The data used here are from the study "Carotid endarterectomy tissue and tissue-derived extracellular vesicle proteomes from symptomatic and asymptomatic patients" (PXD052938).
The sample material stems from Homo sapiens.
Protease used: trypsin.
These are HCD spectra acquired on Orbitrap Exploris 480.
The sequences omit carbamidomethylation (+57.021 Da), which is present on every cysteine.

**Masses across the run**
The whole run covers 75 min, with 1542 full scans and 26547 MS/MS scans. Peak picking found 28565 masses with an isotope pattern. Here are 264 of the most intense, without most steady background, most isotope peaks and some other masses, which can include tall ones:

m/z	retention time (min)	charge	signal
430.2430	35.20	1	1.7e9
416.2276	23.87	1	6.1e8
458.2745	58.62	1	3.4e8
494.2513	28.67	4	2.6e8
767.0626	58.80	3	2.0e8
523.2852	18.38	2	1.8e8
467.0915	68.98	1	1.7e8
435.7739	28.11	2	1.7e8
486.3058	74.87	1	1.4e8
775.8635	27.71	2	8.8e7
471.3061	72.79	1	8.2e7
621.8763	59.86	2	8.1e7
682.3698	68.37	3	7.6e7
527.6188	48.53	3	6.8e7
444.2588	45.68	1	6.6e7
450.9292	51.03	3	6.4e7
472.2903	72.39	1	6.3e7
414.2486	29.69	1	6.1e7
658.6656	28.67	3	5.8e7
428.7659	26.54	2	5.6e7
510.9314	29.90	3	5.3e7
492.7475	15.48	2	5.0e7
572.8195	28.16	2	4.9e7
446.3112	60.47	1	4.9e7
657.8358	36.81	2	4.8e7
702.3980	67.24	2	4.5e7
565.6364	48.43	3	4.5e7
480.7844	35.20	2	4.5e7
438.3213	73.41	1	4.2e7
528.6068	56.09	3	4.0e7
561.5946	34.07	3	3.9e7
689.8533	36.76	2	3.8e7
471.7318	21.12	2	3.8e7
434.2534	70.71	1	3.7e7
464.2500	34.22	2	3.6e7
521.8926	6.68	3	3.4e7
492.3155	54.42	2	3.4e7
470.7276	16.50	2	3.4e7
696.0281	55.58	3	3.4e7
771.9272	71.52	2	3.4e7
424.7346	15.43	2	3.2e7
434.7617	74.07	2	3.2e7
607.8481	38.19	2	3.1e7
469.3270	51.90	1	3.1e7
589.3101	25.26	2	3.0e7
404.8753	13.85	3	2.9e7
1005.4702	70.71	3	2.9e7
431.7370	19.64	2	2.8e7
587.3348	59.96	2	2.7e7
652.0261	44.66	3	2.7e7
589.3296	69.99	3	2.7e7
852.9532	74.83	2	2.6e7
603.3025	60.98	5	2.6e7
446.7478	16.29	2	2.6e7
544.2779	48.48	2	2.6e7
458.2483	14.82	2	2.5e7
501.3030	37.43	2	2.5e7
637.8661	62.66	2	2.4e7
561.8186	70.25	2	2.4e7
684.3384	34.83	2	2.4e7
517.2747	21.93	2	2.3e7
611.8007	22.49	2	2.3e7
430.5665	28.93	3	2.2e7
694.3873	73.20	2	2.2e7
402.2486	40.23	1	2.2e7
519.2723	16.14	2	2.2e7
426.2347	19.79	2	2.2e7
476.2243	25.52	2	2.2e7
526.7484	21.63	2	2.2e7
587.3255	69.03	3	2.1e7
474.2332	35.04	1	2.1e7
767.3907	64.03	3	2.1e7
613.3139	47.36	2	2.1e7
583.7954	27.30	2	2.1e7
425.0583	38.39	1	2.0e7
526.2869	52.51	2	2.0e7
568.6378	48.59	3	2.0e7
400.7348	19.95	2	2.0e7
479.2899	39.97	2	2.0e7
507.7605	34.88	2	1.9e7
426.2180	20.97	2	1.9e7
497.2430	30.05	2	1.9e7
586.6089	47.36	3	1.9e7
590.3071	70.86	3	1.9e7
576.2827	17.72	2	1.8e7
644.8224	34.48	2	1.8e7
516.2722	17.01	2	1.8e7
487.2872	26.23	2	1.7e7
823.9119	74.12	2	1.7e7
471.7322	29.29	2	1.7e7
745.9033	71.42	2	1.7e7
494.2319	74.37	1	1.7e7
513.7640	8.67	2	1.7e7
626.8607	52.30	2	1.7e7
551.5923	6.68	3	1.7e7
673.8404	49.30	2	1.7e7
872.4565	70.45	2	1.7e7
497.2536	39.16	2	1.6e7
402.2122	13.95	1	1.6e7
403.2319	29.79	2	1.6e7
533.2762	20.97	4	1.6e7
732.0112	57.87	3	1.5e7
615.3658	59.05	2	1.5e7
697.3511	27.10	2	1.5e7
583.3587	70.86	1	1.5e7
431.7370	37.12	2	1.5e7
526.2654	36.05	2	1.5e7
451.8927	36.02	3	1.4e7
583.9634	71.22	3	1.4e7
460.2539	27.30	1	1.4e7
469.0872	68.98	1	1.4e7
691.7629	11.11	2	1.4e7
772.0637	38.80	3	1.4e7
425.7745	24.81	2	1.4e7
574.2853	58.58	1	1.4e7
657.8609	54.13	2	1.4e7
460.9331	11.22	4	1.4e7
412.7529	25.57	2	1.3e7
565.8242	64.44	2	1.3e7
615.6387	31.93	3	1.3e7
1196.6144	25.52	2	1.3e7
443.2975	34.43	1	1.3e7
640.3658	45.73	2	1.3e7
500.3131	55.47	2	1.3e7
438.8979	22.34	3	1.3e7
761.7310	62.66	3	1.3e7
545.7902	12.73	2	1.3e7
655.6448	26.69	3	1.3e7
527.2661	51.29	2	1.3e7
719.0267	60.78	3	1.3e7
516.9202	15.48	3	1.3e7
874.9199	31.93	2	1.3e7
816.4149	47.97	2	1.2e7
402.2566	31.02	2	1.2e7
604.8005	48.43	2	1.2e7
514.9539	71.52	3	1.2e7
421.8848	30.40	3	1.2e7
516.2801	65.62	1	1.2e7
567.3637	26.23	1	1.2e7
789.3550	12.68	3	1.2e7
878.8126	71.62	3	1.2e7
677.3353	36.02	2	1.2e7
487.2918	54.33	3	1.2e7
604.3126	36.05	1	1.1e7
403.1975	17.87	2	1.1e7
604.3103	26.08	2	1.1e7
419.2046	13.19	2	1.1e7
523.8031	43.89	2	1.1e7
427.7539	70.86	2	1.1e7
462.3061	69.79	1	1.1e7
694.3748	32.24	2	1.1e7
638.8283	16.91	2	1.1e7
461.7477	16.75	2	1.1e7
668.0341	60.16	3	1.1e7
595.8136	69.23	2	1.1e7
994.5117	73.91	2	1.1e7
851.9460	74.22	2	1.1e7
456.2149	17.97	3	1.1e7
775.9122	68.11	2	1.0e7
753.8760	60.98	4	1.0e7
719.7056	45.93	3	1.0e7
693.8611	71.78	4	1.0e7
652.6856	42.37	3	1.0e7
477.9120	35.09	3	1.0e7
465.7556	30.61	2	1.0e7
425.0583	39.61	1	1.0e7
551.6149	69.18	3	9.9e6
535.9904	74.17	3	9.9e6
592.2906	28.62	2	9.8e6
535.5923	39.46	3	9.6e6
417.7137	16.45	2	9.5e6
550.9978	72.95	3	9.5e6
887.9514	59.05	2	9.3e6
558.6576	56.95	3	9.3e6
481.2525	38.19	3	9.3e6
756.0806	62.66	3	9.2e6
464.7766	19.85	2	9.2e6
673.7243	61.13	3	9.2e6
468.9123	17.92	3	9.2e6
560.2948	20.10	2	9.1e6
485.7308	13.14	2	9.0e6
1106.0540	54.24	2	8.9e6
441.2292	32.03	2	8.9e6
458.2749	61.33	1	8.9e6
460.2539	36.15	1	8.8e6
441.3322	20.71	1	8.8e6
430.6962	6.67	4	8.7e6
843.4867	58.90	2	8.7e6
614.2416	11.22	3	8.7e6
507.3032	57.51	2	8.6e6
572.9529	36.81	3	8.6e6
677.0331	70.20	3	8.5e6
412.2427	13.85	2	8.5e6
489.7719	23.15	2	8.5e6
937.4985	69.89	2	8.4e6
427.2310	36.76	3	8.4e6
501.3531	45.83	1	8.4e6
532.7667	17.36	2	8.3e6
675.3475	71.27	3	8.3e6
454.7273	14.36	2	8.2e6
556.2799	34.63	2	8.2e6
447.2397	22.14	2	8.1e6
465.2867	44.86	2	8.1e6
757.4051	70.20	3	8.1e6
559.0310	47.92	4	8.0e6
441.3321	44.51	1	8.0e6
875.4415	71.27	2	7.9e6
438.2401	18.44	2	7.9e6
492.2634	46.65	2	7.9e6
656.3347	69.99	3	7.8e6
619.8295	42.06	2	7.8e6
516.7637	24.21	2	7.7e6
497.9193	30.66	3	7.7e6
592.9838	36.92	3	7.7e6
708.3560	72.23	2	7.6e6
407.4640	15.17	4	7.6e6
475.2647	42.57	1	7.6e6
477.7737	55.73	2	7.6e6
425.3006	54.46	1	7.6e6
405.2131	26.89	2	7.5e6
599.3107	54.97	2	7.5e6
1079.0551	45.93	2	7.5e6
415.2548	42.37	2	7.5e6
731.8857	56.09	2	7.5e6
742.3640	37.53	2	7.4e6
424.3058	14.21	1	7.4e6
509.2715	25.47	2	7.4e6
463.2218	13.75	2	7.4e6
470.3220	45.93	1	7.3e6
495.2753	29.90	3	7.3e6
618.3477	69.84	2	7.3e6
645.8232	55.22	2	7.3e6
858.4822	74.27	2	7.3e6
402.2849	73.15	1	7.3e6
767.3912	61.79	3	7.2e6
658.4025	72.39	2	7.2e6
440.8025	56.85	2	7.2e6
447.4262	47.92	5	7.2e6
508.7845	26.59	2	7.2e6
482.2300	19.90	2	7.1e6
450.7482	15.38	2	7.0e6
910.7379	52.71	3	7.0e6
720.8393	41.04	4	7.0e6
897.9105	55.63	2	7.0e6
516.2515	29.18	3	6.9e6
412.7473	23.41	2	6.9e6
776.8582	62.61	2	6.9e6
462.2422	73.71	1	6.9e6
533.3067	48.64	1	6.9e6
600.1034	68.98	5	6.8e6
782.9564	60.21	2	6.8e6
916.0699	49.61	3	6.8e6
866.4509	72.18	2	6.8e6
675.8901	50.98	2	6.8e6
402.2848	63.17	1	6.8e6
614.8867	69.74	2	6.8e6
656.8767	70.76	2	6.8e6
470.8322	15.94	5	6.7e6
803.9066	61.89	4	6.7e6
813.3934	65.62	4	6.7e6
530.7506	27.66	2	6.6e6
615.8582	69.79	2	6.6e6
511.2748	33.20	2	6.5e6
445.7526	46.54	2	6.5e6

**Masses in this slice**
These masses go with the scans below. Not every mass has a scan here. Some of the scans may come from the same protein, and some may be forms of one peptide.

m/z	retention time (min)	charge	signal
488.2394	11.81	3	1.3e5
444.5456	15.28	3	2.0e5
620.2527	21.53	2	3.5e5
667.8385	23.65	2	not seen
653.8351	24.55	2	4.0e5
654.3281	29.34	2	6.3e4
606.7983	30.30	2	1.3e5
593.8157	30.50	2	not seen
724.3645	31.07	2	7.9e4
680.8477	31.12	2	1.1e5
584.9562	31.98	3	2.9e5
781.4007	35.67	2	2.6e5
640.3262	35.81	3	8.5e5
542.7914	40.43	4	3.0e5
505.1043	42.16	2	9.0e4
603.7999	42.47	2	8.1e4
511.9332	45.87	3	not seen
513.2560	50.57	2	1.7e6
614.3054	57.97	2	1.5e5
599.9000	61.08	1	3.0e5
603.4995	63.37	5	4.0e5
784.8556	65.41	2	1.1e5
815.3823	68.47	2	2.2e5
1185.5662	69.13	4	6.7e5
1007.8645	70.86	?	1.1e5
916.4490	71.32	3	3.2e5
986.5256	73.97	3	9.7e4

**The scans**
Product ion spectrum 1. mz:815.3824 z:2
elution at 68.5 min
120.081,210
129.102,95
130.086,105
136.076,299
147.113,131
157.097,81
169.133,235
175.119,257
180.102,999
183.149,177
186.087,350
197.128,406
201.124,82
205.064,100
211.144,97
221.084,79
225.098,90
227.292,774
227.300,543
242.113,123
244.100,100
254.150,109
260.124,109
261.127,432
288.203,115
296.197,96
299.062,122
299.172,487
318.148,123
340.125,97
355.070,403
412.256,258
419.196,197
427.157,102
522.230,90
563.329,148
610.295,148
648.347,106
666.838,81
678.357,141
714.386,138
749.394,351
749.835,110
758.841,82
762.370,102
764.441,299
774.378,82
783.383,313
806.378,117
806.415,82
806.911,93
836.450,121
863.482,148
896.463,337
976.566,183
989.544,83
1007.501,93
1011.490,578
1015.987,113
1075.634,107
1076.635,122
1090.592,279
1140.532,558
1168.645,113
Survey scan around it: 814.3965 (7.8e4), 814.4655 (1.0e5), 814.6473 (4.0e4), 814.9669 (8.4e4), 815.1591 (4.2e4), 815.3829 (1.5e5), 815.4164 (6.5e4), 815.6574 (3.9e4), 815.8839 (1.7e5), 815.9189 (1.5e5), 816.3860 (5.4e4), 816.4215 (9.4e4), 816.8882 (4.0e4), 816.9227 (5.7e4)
Possible sequences:
#1 LM[Oxidation]GTAEDFADQFLR [firm, 99%]
From: Surfeit locus protein 4 (SURF4, O15260)
Fragment annotation: {"y(1)": 175.119, "y(2)": 288.203, "y(4)": 563.329, "y(5)": 678.357, "y(6)": 749.394, "y(7)": 896.463, "y(8)": 1011.490, "y(9)": 1140.532, "y(13)++": 758.841, "b(2)": 261.127, "b(3)": 318.148, "b(4)": 419.196, "y(13)-H2O++": 749.835, "b(2)-CH4SO": 197.128, "b(3)-CH4SO": 254.150, "parent-CH4SO++": 783.383, "parent-H2O++": 806.378, "imm. F": 120.081}

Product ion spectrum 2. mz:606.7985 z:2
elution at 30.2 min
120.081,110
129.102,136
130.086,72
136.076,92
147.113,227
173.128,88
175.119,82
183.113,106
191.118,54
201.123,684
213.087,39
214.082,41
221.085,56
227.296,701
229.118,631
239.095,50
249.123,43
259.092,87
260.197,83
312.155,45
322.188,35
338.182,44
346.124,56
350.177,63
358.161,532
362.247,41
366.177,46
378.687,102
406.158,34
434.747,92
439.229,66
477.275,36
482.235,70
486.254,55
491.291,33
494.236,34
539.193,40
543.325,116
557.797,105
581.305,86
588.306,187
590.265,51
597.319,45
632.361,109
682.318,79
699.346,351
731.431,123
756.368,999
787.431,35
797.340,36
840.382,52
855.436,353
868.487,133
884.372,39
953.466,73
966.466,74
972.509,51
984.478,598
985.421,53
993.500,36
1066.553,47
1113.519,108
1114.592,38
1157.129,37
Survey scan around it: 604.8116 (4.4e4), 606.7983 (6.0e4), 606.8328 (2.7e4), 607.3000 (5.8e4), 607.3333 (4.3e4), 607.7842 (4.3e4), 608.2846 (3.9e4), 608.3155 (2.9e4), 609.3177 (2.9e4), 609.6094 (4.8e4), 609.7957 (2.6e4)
Possible sequences:
#1 VEEVGPYTYR [firm, 99%]
From: Lysosome membrane protein 2 (SCARB2, Q14108)
Fragment annotation: {"y(1)": 175.119, "y(2)": 338.182, "y(3)": 439.229, "y(5)": 699.346, "y(5)++": 350.177, "y(6)": 756.368, "y(6)++": 378.687, "y(7)": 855.436, "y(8)": 984.478, "y(9)": 1113.519, "b(2)": 229.118, "b(3)": 358.161, "y(5)-NH3": 682.318, "y(8)-H2O": 966.466, "a(2)": 201.123, "EE internal": 259.092, "imm. Y": 136.076}
Probably mixed in: DITSDTSGDFR, charge 2, m/z 607.27; its peaks: y(2) 322.188, y(4) 494.236, y(7) 797.340, y(8) 884.372, y(9) 985.421

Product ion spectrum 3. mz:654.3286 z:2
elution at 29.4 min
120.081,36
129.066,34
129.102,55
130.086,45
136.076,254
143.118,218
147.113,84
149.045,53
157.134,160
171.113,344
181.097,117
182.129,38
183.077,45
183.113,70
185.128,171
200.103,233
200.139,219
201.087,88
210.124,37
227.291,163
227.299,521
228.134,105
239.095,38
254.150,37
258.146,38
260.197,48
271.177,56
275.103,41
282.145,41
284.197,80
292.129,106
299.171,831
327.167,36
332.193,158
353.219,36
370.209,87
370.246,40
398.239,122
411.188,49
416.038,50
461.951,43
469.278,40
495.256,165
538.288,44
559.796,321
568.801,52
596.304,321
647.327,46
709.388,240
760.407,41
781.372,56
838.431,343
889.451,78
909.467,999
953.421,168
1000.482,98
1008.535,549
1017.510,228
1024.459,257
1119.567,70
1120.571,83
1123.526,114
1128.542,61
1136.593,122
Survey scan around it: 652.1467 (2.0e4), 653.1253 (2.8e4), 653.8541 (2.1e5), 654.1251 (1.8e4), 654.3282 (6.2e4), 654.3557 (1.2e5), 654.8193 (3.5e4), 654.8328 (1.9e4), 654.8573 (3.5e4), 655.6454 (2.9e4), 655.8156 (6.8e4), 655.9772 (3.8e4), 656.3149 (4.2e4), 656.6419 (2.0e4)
Possible sequences:
#1 AIVAGDQN[Deamidated]VEYK [tentative, 60%]
#2 AIVAGDQ[Deamidated]NVEYK [speculative, 20%]
From: Four and a half LIM domains protein 1 (FHL1, Q13642)
Fragment annotation, taking the likeliest candidate: {"y(1)": 147.113, "y(4)": 538.288, "y(6)": 781.372, "y(8)": 953.421, "y(9)": 1024.459, "y(10)": 1123.526, "b(2)": 185.128, "b(3)": 284.197, "y(1)-H2O": 129.102, "y(1)-NH3": 130.086, "a(2)": 157.134, "imm. Y": 136.076}

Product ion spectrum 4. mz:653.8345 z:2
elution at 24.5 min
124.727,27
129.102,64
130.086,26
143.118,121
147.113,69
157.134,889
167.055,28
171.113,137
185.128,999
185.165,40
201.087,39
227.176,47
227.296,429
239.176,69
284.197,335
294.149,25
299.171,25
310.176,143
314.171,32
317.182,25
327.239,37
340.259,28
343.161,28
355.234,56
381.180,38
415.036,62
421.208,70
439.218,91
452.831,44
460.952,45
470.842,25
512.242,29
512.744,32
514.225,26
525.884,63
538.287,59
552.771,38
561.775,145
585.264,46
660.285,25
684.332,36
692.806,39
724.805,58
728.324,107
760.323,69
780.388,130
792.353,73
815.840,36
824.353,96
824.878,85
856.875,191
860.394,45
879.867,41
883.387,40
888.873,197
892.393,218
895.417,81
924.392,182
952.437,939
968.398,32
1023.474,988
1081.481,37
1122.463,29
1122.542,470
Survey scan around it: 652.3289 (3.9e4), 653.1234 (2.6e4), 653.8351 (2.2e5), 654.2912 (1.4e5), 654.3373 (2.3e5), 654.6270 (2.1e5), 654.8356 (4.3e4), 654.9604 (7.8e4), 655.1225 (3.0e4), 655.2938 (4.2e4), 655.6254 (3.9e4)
Possible sequences:
#1 AIVAGDQNVEYK [firm, 99%]
From: Four and a half LIM domains protein 1 (FHL1, Q13642)
Fragment annotation: {"y(1)": 147.113, "y(2)": 310.176, "y(3)": 439.218, "y(4)": 538.287, "y(6)": 780.388, "y(7)": 895.417, "y(8)": 952.437, "y(9)": 1023.474, "y(9)++": 512.242, "y(10)": 1122.542, "y(10)++": 561.775, "b(2)": 185.128, "b(3)": 284.197, "b(4)": 355.234, "y(1)-H2O": 129.102, "y(1)-NH3": 130.086, "y(3)-H2O": 421.208, "y(10)-H2O++": 552.771, "a(2)": 157.134, "a(4)": 327.239, "VA-CO internal": 143.118, "VA internal": 171.113, "NVE internal": 343.161, "y(9)++ isotope": 512.744}

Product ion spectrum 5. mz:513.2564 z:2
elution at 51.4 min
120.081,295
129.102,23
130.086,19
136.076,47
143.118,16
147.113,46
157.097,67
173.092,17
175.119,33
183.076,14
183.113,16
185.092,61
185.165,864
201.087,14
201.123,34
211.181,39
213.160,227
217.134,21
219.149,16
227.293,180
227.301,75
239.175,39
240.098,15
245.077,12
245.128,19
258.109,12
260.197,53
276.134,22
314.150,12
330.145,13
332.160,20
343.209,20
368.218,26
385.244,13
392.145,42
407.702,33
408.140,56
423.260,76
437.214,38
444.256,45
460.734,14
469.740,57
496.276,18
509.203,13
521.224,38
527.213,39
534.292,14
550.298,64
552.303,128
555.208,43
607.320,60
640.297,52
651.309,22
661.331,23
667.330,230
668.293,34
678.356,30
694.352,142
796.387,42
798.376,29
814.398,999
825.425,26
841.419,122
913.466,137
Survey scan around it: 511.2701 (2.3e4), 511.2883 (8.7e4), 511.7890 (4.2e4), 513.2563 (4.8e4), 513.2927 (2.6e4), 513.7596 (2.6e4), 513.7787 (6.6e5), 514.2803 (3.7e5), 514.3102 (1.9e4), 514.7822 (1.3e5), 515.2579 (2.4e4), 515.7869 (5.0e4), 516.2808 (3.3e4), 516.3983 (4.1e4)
Possible sequences:
#1 SPFSYTAPR [firm, 98%]
From: Integrin beta-5 (ITGB5, P18084)
Fragment annotation: {"y(1)": 175.119, "y(3)": 343.209, "y(4)": 444.256, "y(5)": 607.320, "y(6)": 694.352, "y(7)": 841.419, "y(8)++": 469.740, "b(2)": 185.092, "b(3)": 332.160, "y(8)-H2O++": 460.734, "b(3)-H2O": 314.150, "a(2)": 157.097, "imm. F": 120.081, "imm. Y": 136.076}

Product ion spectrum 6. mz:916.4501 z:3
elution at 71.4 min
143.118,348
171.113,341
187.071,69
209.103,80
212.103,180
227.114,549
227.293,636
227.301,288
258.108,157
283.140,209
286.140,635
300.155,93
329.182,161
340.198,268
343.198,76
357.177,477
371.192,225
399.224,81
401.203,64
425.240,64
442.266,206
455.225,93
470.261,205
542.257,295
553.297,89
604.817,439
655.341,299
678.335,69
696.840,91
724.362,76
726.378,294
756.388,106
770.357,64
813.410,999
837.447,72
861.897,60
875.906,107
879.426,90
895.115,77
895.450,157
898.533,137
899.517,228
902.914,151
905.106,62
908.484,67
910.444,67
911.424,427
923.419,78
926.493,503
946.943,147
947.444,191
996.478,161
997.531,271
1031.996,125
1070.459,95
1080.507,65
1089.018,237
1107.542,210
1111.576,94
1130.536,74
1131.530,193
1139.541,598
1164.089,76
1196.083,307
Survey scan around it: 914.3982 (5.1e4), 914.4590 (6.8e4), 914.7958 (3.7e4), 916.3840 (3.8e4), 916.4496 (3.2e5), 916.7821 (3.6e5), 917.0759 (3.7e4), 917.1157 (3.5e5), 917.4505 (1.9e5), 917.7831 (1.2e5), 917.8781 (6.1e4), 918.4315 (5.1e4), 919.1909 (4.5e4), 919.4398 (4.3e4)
Possible sequences:
#1 VADALTNAVAHVDDM[Oxidation]PNALSALSDLHA [firm, 99%]
From: Hemoglobin subunit alpha (HBA1, P69905) (or a close relative)
Fragment annotation: {"y(2)": 227.114, "y(3)": 340.198, "y(4)": 455.225, "y(5)": 542.257, "y(6)": 655.341, "y(7)": 726.378, "y(8)": 813.410, "y(10)": 997.531, "y(11)": 1111.576, "y(12)++": 604.817, "y(13)++": 678.335, "y(18)++": 946.943, "y(19)++": 996.478, "y(20)++": 1031.996, "y(21)++": 1089.018, "y(22)++": 1139.541, "y(23)++": 1196.083, "b(2)": 171.113, "b(3)": 286.140, "b(4)": 357.177, "b(5)": 470.261, "b(8)": 756.388, "b(10)": 926.493, "b(14)++": 696.840, "b(15)++": 770.357, "b(17)++": 875.906, "b(18)++": 911.424, "y(2)-H2O": 209.103, "y(21)-NH3++": 1080.507, "y(22)-CH4SO++": 1107.542, "y(22)-H2O++": 1130.536, "y(23)-CH4SO++": 1164.089, "b(6)-H2O": 553.297, "b(9)-H2O": 837.447, "b(10)-H2O": 908.484, "b(18)-NH3++": 902.914, "a(2)": 143.118, "a(4)": 329.182, "a(5)": 442.266, "parent-CH4SO+++": 895.115, "parent-H2O+++": 910.444, "AD internal": 187.071, "PN internal": 212.103, "ADA internal": 258.108, "PNA internal": 283.140, "DAL internal": 300.155, "ALSA internal": 343.198, "ADAL internal": 371.192, "DALT internal": 401.203, "parent-CH4SO+++ isotope": 895.450, "y(18)++ isotope": 947.444}

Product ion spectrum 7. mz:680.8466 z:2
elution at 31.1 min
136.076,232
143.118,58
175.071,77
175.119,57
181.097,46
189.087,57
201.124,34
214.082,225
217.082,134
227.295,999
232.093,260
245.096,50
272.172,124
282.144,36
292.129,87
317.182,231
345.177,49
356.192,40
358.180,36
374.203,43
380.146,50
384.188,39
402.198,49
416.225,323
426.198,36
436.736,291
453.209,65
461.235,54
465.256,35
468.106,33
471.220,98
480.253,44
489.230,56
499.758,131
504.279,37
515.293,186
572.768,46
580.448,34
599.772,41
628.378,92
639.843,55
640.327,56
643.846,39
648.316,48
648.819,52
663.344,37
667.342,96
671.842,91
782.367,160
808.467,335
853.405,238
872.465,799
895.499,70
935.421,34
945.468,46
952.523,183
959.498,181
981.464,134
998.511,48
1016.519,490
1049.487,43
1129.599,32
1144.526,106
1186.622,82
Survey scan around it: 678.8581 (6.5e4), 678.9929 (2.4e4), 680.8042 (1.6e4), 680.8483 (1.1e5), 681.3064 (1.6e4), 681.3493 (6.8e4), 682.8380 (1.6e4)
Possible sequences:
#1 SSGLGSPM[Oxidation]IVGSPR [good, 85%]
#2 SSGLGSP[Oxidation]MIVGSPR [speculative, 10%]
From: Myeloid-associated differentiation marker (MYADM, Q96S97)
Fragment annotation, taking the likeliest candidate: {"y(1)": 175.119, "y(2)": 272.172, "y(4)": 416.225, "y(5)": 515.293, "y(6)": 628.378, "y(8)": 872.465, "y(8)++": 436.736, "y(9)": 959.498, "y(9)++": 480.253, "y(10)": 1016.519, "y(11)": 1129.599, "y(12)": 1186.622, "b(2)": 175.071, "b(3)": 232.093, "b(4)": 345.177, "b(5)": 402.198, "b(6)": 489.230, "b(10)": 945.468, "y(8)-CH4SO": 808.467, "y(9)-CH4SO": 895.499, "y(10)-CH4SO": 952.523, "y(10)-H2O": 998.511, "y(10)-H2O++": 499.758, "b(3)-H2O": 214.082, "b(5)-H2O": 384.188, "b(6)-H2O": 471.220, "a(4)": 317.182, "a(5)": 374.203, "a(6)": 461.235, "parent-H2O++": 671.842, "PM[Oxidation] internal": 245.096, "PM[Oxidation]I internal": 358.180}

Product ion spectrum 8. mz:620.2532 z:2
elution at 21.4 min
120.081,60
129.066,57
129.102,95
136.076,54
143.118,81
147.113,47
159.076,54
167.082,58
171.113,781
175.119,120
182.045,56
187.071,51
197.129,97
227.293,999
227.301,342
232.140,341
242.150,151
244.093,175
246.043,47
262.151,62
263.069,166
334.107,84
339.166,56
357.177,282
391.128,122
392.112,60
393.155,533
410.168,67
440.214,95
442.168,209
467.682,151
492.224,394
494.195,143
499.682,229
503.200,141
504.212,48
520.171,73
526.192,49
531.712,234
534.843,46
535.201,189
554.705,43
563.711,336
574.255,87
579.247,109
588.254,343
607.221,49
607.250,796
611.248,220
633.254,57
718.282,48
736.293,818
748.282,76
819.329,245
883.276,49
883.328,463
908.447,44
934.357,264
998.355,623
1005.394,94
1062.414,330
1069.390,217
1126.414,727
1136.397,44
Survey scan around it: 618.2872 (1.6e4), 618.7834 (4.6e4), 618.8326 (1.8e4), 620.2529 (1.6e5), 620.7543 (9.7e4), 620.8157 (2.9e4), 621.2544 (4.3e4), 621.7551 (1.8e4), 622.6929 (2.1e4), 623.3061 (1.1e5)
Possible sequences: none found

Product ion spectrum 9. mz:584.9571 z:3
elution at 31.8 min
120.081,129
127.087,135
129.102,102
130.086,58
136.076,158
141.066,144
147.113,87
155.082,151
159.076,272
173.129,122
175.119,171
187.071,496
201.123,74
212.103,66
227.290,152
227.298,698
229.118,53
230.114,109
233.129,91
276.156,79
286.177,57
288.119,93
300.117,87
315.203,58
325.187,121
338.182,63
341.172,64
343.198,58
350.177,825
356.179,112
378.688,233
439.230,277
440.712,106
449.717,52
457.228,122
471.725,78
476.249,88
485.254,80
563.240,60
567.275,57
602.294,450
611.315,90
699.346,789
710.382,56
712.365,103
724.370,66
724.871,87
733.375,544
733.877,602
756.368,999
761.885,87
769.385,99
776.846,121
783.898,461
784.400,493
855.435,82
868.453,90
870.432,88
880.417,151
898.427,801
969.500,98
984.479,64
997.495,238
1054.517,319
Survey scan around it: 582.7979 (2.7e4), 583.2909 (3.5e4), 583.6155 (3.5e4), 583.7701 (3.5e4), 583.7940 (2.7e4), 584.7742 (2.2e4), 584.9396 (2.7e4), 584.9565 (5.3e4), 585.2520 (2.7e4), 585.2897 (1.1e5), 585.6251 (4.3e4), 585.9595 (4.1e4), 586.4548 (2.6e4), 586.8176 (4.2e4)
Compared with scan 2, the neutral mass is about 540.27 Da heavier. Recurring here: that scan's y(2), y(3), y(5), y(5)++, y(6), y(6)++, y(7) and y(8). Moved by the same mass: scan 2's b(2) to 769.385 (b(7) here), b(3) to 898.427 (b(8) here).
Possible sequences:
#1 GETPRVEEVGPYTYR [firm, 99%]
From: Lysosome membrane protein 2 (SCARB2, Q14108)
Fragment annotation: {"y(1)": 175.119, "y(2)": 338.182, "y(3)": 439.230, "y(4)": 602.294, "y(5)": 699.346, "y(5)++": 350.177, "y(6)": 756.368, "y(6)++": 378.688, "y(7)": 855.435, "y(8)": 984.479, "y(12)++": 733.375, "y(13)++": 783.898, "b(2)": 187.071, "b(3)": 288.119, "b(7)": 769.385, "b(8)": 898.427, "b(8)++": 449.717, "b(9)": 997.495, "b(10)": 1054.517, "y(5)-H2O++": 341.172, "y(12)-H2O++": 724.370, "b(8)-H2O": 880.417, "b(8)-H2O++": 440.712, "a(2)": 159.076, "a(8)": 870.432, "a(9)": 969.500, "GP-CO internal": 127.087, "GP internal": 155.082, "VE-CO internal": 201.123, "VE internal": 229.118, "VEEV internal": 457.228, "PRVEE internal": 611.315, "PRVEEV internal": 710.382, "imm. Y": 136.076, "y(12)-H2O++ isotope": 724.871, "y(12)++ isotope": 733.877, "y(13)++ isotope": 784.400}

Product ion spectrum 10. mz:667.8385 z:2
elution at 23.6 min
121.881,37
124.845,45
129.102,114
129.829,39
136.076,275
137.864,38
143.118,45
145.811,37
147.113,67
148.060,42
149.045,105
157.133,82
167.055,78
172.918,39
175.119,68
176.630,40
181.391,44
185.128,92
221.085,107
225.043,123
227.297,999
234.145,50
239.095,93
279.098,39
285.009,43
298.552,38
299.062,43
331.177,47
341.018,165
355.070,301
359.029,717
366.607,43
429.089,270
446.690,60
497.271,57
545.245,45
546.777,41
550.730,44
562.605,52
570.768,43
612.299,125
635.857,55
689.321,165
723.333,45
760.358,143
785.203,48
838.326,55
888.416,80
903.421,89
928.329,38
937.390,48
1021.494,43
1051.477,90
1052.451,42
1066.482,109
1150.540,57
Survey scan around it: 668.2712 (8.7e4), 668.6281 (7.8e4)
Possible sequences:
#1 LAVYQAGAREGAE [good, 95%]
From: Apolipoprotein E (APOE, P02649)
Fragment annotation: {"y(1)": 148.060, "y(7)": 689.321, "y(8)": 760.358, "y(9)": 888.416, "y(10)": 1051.477, "y(11)": 1150.540, "b(2)": 185.128, "a(2)": 157.133, "imm. Y": 136.076}

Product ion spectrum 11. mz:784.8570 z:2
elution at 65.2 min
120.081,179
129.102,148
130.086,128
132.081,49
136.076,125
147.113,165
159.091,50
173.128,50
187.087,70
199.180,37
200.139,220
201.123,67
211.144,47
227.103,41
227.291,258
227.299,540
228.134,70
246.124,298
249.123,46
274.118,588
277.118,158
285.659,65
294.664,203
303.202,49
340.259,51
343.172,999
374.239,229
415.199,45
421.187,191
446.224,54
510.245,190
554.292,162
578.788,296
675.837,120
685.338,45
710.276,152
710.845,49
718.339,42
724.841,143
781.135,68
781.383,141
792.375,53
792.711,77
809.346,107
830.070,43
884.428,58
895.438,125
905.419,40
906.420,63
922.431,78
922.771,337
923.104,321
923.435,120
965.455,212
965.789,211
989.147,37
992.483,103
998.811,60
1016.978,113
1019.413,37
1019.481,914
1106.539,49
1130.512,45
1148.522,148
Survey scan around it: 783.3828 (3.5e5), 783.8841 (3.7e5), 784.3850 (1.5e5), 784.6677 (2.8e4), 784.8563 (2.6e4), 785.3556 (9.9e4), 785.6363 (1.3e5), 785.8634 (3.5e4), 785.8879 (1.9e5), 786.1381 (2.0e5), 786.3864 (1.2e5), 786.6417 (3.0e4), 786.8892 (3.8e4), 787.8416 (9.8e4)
Possible sequences:
#1 SWFEPLVEDM[Dioxidation]QR [good, 85%]
From: Apolipoprotein E (APOE, P02649)
Fragment annotation: {"y(5)": 710.276, "y(6)": 809.346, "y(7)": 922.431, "y(8)": 1019.481, "y(8)++": 510.245, "y(9)": 1148.522, "b(2)": 274.118, "b(3)": 421.187, "y(9)-H2O": 1130.512, "a(2)": 246.124, "imm. F": 120.081, "imm. W": 159.091}

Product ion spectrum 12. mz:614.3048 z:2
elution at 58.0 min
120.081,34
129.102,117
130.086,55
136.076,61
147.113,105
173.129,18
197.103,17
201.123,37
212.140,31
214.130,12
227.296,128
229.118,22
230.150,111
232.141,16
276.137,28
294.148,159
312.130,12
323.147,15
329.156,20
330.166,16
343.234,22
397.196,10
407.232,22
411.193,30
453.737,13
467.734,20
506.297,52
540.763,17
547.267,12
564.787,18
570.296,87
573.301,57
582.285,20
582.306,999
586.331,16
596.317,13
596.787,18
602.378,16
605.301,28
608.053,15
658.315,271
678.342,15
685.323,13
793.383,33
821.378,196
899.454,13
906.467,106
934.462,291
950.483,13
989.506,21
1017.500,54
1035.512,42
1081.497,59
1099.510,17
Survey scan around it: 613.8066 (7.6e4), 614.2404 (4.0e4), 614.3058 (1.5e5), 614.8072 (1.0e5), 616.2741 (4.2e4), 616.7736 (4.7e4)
Possible sequences:
#1 GRDLTDYLM[Oxidation]K [firm, 99%]
From: Actin, aortic smooth muscle (ACTA2, P62736) (or a close relative)
Fragment annotation: {"y(1)": 147.113, "y(2)": 294.148, "y(3)": 407.232, "y(4)": 570.296, "y(5)": 685.323, "y(7)": 899.454, "b(2)": 214.130, "b(3)": 329.156, "b(6)": 658.315, "b(7)": 821.378, "b(7)++": 411.193, "b(8)": 934.462, "b(8)++": 467.734, "b(9)": 1081.497, "y(1)-H2O": 129.102, "y(1)-NH3": 130.086, "y(2)-CH4SO": 230.150, "y(2)-H2O": 276.137, "y(3)-CH4SO": 343.234, "y(4)-CH4SO": 506.297, "y(8)-CH4SO": 950.483, "b(2)-NH3": 197.103, "b(3)-NH3": 312.130, "b(9)-CH4SO": 1017.500, "a(7)": 793.383, "a(8)": 906.467, "parent-CH4SO++": 582.306, "parent-H2O++": 605.301, "DL-CO internal": 201.123, "DL internal": 229.118, "DLT internal": 330.166, "imm. Y": 136.076}

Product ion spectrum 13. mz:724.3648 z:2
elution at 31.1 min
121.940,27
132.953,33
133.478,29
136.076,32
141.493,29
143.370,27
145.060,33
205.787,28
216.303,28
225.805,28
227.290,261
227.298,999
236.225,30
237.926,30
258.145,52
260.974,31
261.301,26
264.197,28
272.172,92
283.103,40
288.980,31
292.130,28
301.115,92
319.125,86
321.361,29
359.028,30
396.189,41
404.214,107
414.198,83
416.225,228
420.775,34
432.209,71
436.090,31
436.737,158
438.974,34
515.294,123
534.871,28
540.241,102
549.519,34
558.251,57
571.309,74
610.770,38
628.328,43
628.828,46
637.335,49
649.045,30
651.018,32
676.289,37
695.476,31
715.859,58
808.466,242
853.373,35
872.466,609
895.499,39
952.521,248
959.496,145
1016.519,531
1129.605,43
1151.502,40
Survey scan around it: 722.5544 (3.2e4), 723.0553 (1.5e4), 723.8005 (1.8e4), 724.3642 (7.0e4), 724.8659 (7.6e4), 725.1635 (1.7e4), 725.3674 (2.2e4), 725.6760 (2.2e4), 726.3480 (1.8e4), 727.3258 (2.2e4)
Relative to scan 7, the neutral mass is about 87.04 Da heavier. Recurring here: that scan's y(2), y(4), y(5), y(8), y(8)++, y(9), y(10) and y(11). Shifted by that mass: that scan's b(3) to 319.125 (b(4) here), b(4) to 432.209 (b(5) here).
Possible sequences:
#1 SSSGLGSPM[Oxidation]IVGSPR [good, 85%]
#2 SSSGLGSP[Oxidation]MIVGSPR [speculative, 10%]
From: Myeloid-associated differentiation marker (MYADM, Q96S97)
Fragment annotation, taking the likeliest candidate: {"y(2)": 272.172, "y(4)": 416.225, "y(5)": 515.294, "y(8)": 872.466, "y(8)++": 436.737, "y(9)": 959.496, "y(10)": 1016.519, "y(11)": 1129.605, "y(13)++": 637.335, "b(4)": 319.125, "b(5)": 432.209, "y(8)-CH4SO": 808.466, "y(9)-CH4SO": 895.499, "y(10)-CH4SO": 952.521, "y(13)-H2O++": 628.328, "b(4)-H2O": 301.115, "b(5)-H2O": 414.198, "b(7)-H2O": 558.251, "a(5)": 404.214, "SG internal": 145.060, "SGL internal": 258.145, "y(13)-H2O++ isotope": 628.828}

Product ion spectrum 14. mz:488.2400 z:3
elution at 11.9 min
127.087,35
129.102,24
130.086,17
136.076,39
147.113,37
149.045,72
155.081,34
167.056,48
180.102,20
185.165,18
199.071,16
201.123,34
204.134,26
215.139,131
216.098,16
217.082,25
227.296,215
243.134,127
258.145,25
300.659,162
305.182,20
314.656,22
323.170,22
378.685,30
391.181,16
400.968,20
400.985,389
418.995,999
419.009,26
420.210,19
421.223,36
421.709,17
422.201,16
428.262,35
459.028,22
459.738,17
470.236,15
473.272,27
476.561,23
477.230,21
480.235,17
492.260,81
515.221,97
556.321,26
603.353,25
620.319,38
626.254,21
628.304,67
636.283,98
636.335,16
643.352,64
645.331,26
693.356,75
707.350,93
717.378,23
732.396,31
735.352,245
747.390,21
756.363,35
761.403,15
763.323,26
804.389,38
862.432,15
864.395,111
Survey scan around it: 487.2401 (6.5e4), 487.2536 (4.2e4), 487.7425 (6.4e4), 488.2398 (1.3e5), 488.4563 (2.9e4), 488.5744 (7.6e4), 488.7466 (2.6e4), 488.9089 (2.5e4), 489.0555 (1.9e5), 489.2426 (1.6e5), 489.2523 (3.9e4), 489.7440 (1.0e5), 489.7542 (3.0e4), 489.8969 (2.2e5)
Possible sequences:
#1 GERGDLQSQAM[Oxidation]VR [firm, 99%]
From: Collagen alpha-1(XIV) chain (COL14A1, Q05707)
Fragment annotation: {"y(3)": 421.223, "y(4)": 492.260, "y(5)": 620.319, "y(6)": 707.350, "b(5)": 515.221, "b(6)": 628.304, "b(6)++": 314.656, "b(7)": 756.363, "b(7)++": 378.685, "b(8)++": 422.201, "y(4)-CH4SO": 428.262, "y(5)-CH4SO": 556.321, "y(6)-CH4SO": 643.352, "b(9)-H2O++": 477.230, "b(12)-NH3++": 636.283}

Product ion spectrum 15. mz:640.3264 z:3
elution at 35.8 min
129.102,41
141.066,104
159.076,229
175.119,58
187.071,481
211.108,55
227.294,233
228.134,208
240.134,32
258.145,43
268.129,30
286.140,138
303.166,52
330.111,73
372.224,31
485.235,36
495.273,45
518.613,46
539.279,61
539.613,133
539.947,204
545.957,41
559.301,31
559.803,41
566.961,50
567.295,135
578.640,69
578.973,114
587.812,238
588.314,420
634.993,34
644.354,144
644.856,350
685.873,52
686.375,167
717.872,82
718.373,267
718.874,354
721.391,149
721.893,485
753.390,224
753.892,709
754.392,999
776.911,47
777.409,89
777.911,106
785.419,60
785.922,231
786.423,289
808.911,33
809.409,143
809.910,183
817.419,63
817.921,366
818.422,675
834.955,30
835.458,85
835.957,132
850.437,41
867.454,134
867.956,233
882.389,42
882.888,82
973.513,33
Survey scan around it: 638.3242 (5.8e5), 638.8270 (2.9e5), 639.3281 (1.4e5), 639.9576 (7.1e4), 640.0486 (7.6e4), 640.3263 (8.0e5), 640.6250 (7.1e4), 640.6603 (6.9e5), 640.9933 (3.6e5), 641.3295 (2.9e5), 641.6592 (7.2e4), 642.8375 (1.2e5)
Possible sequences:
#1 GEVQAM[Oxidation]LGQSTEELRVR [firm, 99%]
From: Apolipoprotein E (APOE, P02649)
Fragment annotation: {"y(1)": 175.119, "y(8)++": 495.273, "y(9)++": 559.301, "y(10)++": 587.812, "y(11)++": 644.354, "y(12)++": 717.872, "y(13)++": 753.390, "y(14)++": 817.419, "b(2)": 187.071, "b(3)": 286.140, "b(5)": 485.235, "y(12)-CH4SO++": 685.873, "y(13)-CH4SO++": 721.391, "y(14)-CH4SO++": 785.419, "y(14)-NH3++": 808.911, "b(3)-H2O": 268.129, "a(2)": 159.076, "a(3)": 258.145, "y(9)++ isotope": 559.803}

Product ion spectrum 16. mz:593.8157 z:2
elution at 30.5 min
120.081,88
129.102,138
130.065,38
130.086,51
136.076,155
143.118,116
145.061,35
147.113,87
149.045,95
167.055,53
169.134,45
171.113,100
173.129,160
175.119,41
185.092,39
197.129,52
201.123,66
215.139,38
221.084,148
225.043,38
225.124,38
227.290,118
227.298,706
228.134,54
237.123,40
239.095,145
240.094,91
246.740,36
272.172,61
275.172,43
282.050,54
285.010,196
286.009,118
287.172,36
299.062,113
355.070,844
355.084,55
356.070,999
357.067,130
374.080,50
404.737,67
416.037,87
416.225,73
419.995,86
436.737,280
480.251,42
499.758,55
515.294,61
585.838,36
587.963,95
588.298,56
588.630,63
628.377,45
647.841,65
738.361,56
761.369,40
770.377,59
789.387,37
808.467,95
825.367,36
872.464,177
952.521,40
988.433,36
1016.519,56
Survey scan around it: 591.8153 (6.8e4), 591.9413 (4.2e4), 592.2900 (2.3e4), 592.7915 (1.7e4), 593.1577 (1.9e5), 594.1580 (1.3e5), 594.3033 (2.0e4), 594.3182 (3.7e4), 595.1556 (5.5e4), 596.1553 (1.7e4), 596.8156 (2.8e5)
Relative to scan 7, this peptide measures about 174.06 Da lighter. The peaks in common include that scan's y(2), y(4), y(5), y(6), y(8), y(8)++, y(9)++ and y(10). Moved by the same mass: scan 7's b(4) to 171.113 (b(2) here), b(5) to 228.134 (b(3) here).
Possible sequences:
#1 GLGSPM[Oxidation]IVGSPR [good, 90%]
#2 GLGSP[Oxidation]MIVGSPR [speculative, 10%]
From: Myeloid-associated differentiation marker (MYADM, Q96S97)
Fragment annotation, taking the likeliest candidate: {"y(1)": 175.119, "y(2)": 272.172, "y(4)": 416.225, "y(5)": 515.294, "y(6)": 628.377, "y(8)": 872.464, "y(8)++": 436.737, "y(9)++": 480.251, "y(10)": 1016.519, "b(2)": 171.113, "b(3)": 228.134, "y(8)-CH4SO": 808.467, "y(8)-CH4SO++": 404.737, "y(10)-CH4SO": 952.521, "y(10)-H2O++": 499.758, "a(2)": 143.118}

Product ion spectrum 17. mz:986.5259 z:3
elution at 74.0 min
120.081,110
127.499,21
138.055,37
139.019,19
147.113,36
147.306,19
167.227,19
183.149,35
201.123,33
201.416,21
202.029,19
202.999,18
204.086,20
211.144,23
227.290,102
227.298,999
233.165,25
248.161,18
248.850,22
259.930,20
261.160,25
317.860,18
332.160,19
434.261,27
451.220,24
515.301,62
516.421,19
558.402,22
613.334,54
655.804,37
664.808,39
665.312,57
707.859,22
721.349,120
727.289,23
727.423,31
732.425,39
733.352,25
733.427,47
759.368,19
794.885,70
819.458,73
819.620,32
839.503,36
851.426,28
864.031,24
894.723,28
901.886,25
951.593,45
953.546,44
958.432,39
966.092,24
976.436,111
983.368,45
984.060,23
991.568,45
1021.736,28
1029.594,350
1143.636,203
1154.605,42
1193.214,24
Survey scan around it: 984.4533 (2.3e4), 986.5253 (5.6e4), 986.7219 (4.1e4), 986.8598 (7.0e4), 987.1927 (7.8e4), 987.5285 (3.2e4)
Possible sequences:
#1 YSVTGPGADQPPTGIFIINPISGQLSVTK [good, 90%]
From: Cadherin-2 (CDH2, P19022)
Fragment annotation: {"y(1)": 147.113, "y(2)": 248.161, "y(4)": 434.261, "y(7)": 732.425, "y(8)": 819.458, "y(10)": 1029.594, "y(10)++": 515.301, "y(11)": 1143.636, "y(19)++": 991.568, "b(4)": 451.220, "b(8)": 733.352, "b(10)": 976.436, "b(3)-H2O": 332.160, "b(10)-H2O": 958.432, "PPTGIF internal": 613.334, "imm. F": 120.081}

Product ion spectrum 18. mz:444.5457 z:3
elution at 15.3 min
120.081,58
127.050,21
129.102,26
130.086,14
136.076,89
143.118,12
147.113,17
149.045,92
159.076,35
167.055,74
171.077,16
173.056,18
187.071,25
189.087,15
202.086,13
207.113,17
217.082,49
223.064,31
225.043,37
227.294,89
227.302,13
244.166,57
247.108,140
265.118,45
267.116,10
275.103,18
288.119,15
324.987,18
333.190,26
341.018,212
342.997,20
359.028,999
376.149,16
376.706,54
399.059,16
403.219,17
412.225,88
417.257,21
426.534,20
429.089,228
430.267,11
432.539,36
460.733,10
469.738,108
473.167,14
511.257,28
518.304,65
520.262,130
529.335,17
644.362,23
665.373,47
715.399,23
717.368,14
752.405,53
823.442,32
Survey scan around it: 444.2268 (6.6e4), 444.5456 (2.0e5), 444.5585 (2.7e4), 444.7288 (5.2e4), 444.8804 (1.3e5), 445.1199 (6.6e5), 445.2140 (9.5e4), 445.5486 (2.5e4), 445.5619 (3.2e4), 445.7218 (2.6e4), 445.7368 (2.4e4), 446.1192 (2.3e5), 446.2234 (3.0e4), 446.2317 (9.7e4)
Possible sequences:
#1 EYTDASFTNRK [firm, 99%]
From: Ceruloplasmin (CP, P00450)
Fragment annotation: {"y(1)": 147.113, "y(3)": 417.257, "y(4)": 518.304, "y(5)": 665.373, "y(5)++": 333.190, "y(6)": 752.405, "y(6)++": 376.706, "y(7)": 823.442, "y(7)++": 412.225, "y(8)++": 469.738, "y(9)++": 520.262, "y(1)-H2O": 129.102, "y(1)-NH3": 130.086, "y(7)-H2O++": 403.219, "y(8)-H2O++": 460.733, "y(9)-H2O++": 511.257, "b(2)-H2O": 275.103, "b(3)-H2O": 376.149, "a(2)": 265.118, "TDA internal": 288.119, "imm. F": 120.081, "imm. Y": 136.076}
Probably mixed in: GDADVSVPK, charge 2, m/z 444.23; its peaks: b(2) 173.056, y(2) 244.166, y(4) 430.267, y(5) 529.335, y(6) 644.362, y(7) 715.399

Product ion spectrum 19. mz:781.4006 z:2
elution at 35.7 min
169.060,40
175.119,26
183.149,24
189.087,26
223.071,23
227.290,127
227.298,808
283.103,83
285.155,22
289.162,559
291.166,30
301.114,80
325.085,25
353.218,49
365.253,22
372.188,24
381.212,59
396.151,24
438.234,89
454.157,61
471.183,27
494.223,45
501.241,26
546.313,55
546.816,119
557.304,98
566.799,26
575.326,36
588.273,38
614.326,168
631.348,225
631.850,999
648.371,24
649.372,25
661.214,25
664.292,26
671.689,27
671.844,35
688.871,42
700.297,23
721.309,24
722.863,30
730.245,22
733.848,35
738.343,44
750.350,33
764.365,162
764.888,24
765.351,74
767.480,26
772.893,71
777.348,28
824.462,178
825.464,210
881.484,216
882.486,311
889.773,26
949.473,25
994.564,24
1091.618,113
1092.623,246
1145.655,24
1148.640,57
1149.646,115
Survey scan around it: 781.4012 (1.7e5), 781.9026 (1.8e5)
Possible sequences: unassigned

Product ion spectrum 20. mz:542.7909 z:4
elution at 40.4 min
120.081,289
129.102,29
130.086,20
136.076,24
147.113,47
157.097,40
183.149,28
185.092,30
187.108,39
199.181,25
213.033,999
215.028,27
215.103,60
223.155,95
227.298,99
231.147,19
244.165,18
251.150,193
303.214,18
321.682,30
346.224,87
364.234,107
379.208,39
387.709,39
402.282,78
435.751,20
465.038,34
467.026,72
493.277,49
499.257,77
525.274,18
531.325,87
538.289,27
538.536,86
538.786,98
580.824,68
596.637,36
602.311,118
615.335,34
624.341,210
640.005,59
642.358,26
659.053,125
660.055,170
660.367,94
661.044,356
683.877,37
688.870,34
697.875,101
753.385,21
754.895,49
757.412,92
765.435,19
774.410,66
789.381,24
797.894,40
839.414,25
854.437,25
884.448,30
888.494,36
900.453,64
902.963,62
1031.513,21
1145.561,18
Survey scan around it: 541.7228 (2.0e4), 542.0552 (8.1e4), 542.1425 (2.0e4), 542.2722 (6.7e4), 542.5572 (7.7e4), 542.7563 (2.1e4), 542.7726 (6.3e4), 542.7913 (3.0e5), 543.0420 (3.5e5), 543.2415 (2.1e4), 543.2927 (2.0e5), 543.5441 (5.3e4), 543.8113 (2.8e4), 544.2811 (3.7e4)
Possible sequences:
#1 HLLPLTDRVDSFNEEVRK [firm, 99%]
From: Integrin beta-5 (ITGB5, P18084)
Fragment annotation: {"y(1)": 147.113, "y(2)": 303.214, "y(3)": 402.282, "y(4)": 531.325, "y(5)": 660.367, "y(6)": 774.410, "y(6)++": 387.709, "y(13)++": 797.894, "y(14)++": 854.437, "y(15)++": 902.963, "y(15)+++": 602.311, "y(16)+++": 640.005, "b(2)": 251.150, "b(3)": 364.234, "b(4)++": 231.147, "b(10)++": 580.824, "b(11)++": 624.341, "b(12)++": 697.875, "b(13)++": 754.895, "y(1)-H2O": 129.102, "y(1)-NH3": 130.086, "y(5)-H2O": 642.358, "y(5)-H2O++": 321.682, "y(13)-NH3++": 789.381, "b(3)-H2O": 346.224, "b(11)-H2O++": 615.335, "b(12)-H2O++": 688.870, "a(2)": 223.155, "parent-H2O++++": 538.289, "parent-NH3++++": 538.536, "VD-CO internal": 187.108, "VD internal": 215.103, "imm. F": 120.081, "parent-NH3++++ isotope": 538.786}

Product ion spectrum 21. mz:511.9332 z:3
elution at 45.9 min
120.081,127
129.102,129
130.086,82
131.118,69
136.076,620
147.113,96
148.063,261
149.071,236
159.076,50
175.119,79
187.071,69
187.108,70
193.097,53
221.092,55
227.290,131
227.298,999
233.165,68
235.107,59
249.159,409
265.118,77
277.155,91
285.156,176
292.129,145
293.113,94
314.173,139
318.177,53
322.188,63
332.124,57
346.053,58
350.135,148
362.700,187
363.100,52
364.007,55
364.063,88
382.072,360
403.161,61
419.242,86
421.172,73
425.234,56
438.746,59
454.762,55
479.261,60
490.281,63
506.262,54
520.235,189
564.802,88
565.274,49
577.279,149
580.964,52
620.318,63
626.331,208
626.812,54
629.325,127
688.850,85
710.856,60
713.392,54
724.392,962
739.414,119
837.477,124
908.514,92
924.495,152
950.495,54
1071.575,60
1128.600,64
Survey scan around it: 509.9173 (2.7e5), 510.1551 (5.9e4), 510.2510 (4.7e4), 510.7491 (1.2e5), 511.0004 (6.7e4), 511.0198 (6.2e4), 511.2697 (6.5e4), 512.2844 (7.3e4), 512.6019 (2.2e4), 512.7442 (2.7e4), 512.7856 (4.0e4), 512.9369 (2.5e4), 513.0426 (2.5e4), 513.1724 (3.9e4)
Possible sequences:
#1 IYEGYALPHAIMR [firm, 99%]
From: Actin, aortic smooth muscle (ACTA2, P62736) (or a close relative)
Fragment annotation: {"y(1)": 175.119, "y(3)": 419.242, "y(4)": 490.281, "y(5)++": 314.173, "y(6)": 724.392, "y(6)++": 362.700, "y(7)": 837.477, "y(8)": 908.514, "y(8)++": 454.762, "y(9)": 1071.575, "y(10)": 1128.600, "y(10)++": 564.802, "y(11)++": 629.325, "y(12)++": 710.856, "b(2)": 277.155, "y(11)-H2O++": 620.318, "a(2)": 249.159, "parent-NH3+++": 506.262, "GYA internal": 292.129, "HAI internal": 322.188, "YEG-H2O internal": 332.124, "YEG internal": 350.135, "EGYA internal": 421.172, "imm. Y": 136.076}

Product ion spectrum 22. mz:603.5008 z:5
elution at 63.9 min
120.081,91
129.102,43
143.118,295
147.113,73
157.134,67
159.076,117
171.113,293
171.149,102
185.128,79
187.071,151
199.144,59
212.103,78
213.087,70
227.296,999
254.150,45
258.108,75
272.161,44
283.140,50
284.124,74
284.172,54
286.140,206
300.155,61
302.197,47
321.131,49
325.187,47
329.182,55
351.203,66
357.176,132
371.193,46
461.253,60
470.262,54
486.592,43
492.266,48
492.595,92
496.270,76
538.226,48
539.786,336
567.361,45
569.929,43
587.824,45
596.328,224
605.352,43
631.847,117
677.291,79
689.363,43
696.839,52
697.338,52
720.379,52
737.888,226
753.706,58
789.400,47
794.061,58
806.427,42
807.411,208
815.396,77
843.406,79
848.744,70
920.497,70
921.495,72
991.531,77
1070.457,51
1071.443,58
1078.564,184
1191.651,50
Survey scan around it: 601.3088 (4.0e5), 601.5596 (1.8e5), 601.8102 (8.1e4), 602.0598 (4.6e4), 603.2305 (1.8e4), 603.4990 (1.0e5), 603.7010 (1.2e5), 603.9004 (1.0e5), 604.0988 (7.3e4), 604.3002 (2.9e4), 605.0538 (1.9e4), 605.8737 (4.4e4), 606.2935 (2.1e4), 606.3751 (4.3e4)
Possible sequences: no peptide assigned

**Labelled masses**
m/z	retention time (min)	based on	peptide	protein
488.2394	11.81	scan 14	GERGDLQSQAM[Oxidation]VR	COL14A1
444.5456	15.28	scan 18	EYTDASFTNRK	CP
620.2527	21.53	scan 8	unknown	-
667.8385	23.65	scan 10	LAVYQAGAREGAE	APOE
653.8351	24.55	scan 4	AIVAGDQNVEYK	FHL1
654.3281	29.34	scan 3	AIVAGDQN[Deamidated]VEYK (site uncertain)	FHL1
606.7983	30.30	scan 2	VEEVGPYTYR	SCARB2
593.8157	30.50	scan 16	GLGSPM[Oxidation]IVGSPR (site uncertain)	MYADM
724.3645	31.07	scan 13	SSSGLGSPM[Oxidation]IVGSPR (site uncertain)	MYADM
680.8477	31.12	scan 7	SSGLGSPM[Oxidation]IVGSPR (site uncertain)	MYADM
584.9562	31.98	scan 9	GETPRVEEVGPYTYR	SCARB2
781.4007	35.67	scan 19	unknown	-
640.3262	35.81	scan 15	GEVQAM[Oxidation]LGQSTEELRVR	APOE
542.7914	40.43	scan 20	HLLPLTDRVDSFNEEVRK	ITGB5
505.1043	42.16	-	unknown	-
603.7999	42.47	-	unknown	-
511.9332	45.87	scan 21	IYEGYALPHAIMR	ACTA2 (or a close relative)
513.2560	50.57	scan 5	SPFSYTAPR	ITGB5
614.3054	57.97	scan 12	GRDLTDYLM[Oxidation]K	ACTA2 (or a close relative)
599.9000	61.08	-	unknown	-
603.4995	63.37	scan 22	unknown	-
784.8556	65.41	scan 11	SWFEPLVEDM[Dioxidation]QR	APOE
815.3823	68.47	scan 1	LM[Oxidation]GTAEDFADQFLR	SURF4
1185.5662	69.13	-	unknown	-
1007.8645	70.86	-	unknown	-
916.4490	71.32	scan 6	VADALTNAVAHVDDM[Oxidation]PNALSALSDLHA	HBA1 (or a close relative)
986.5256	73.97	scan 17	YSVTGPGADQPPTGIFIINPISGQLSVTK	CDH2

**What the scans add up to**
- Scans 2 and 9: 2 peptides of Lysosome membrane protein 2 (SCARB2, Q14108). These scans cover residues 78-92 of its 478 residues.
- Scans 5 and 20: 2 peptides of Integrin beta-5 (ITGB5, P18084). These scans cover residues 188-196 and 219-236 of its 799 residues.
- Scans 7, 13 and 16: 3 peptides of Myeloid-associated differentiation marker (MYADM, Q96S97). These scans cover residues 16-30 of its 322 residues.
- Scans 10, 11 and 15: 3 peptides of Apolipoprotein E (APOE, P02649). These scans cover residues 138-154, 177-189 and 281-292 of its 317 residues.
- Scans 12 and 21: 2 peptides of Actin, aortic smooth muscle (ACTA2, P62736). These scans cover residues 167-179 and 184-193 of its 377 residues. Each could also come from a close relative.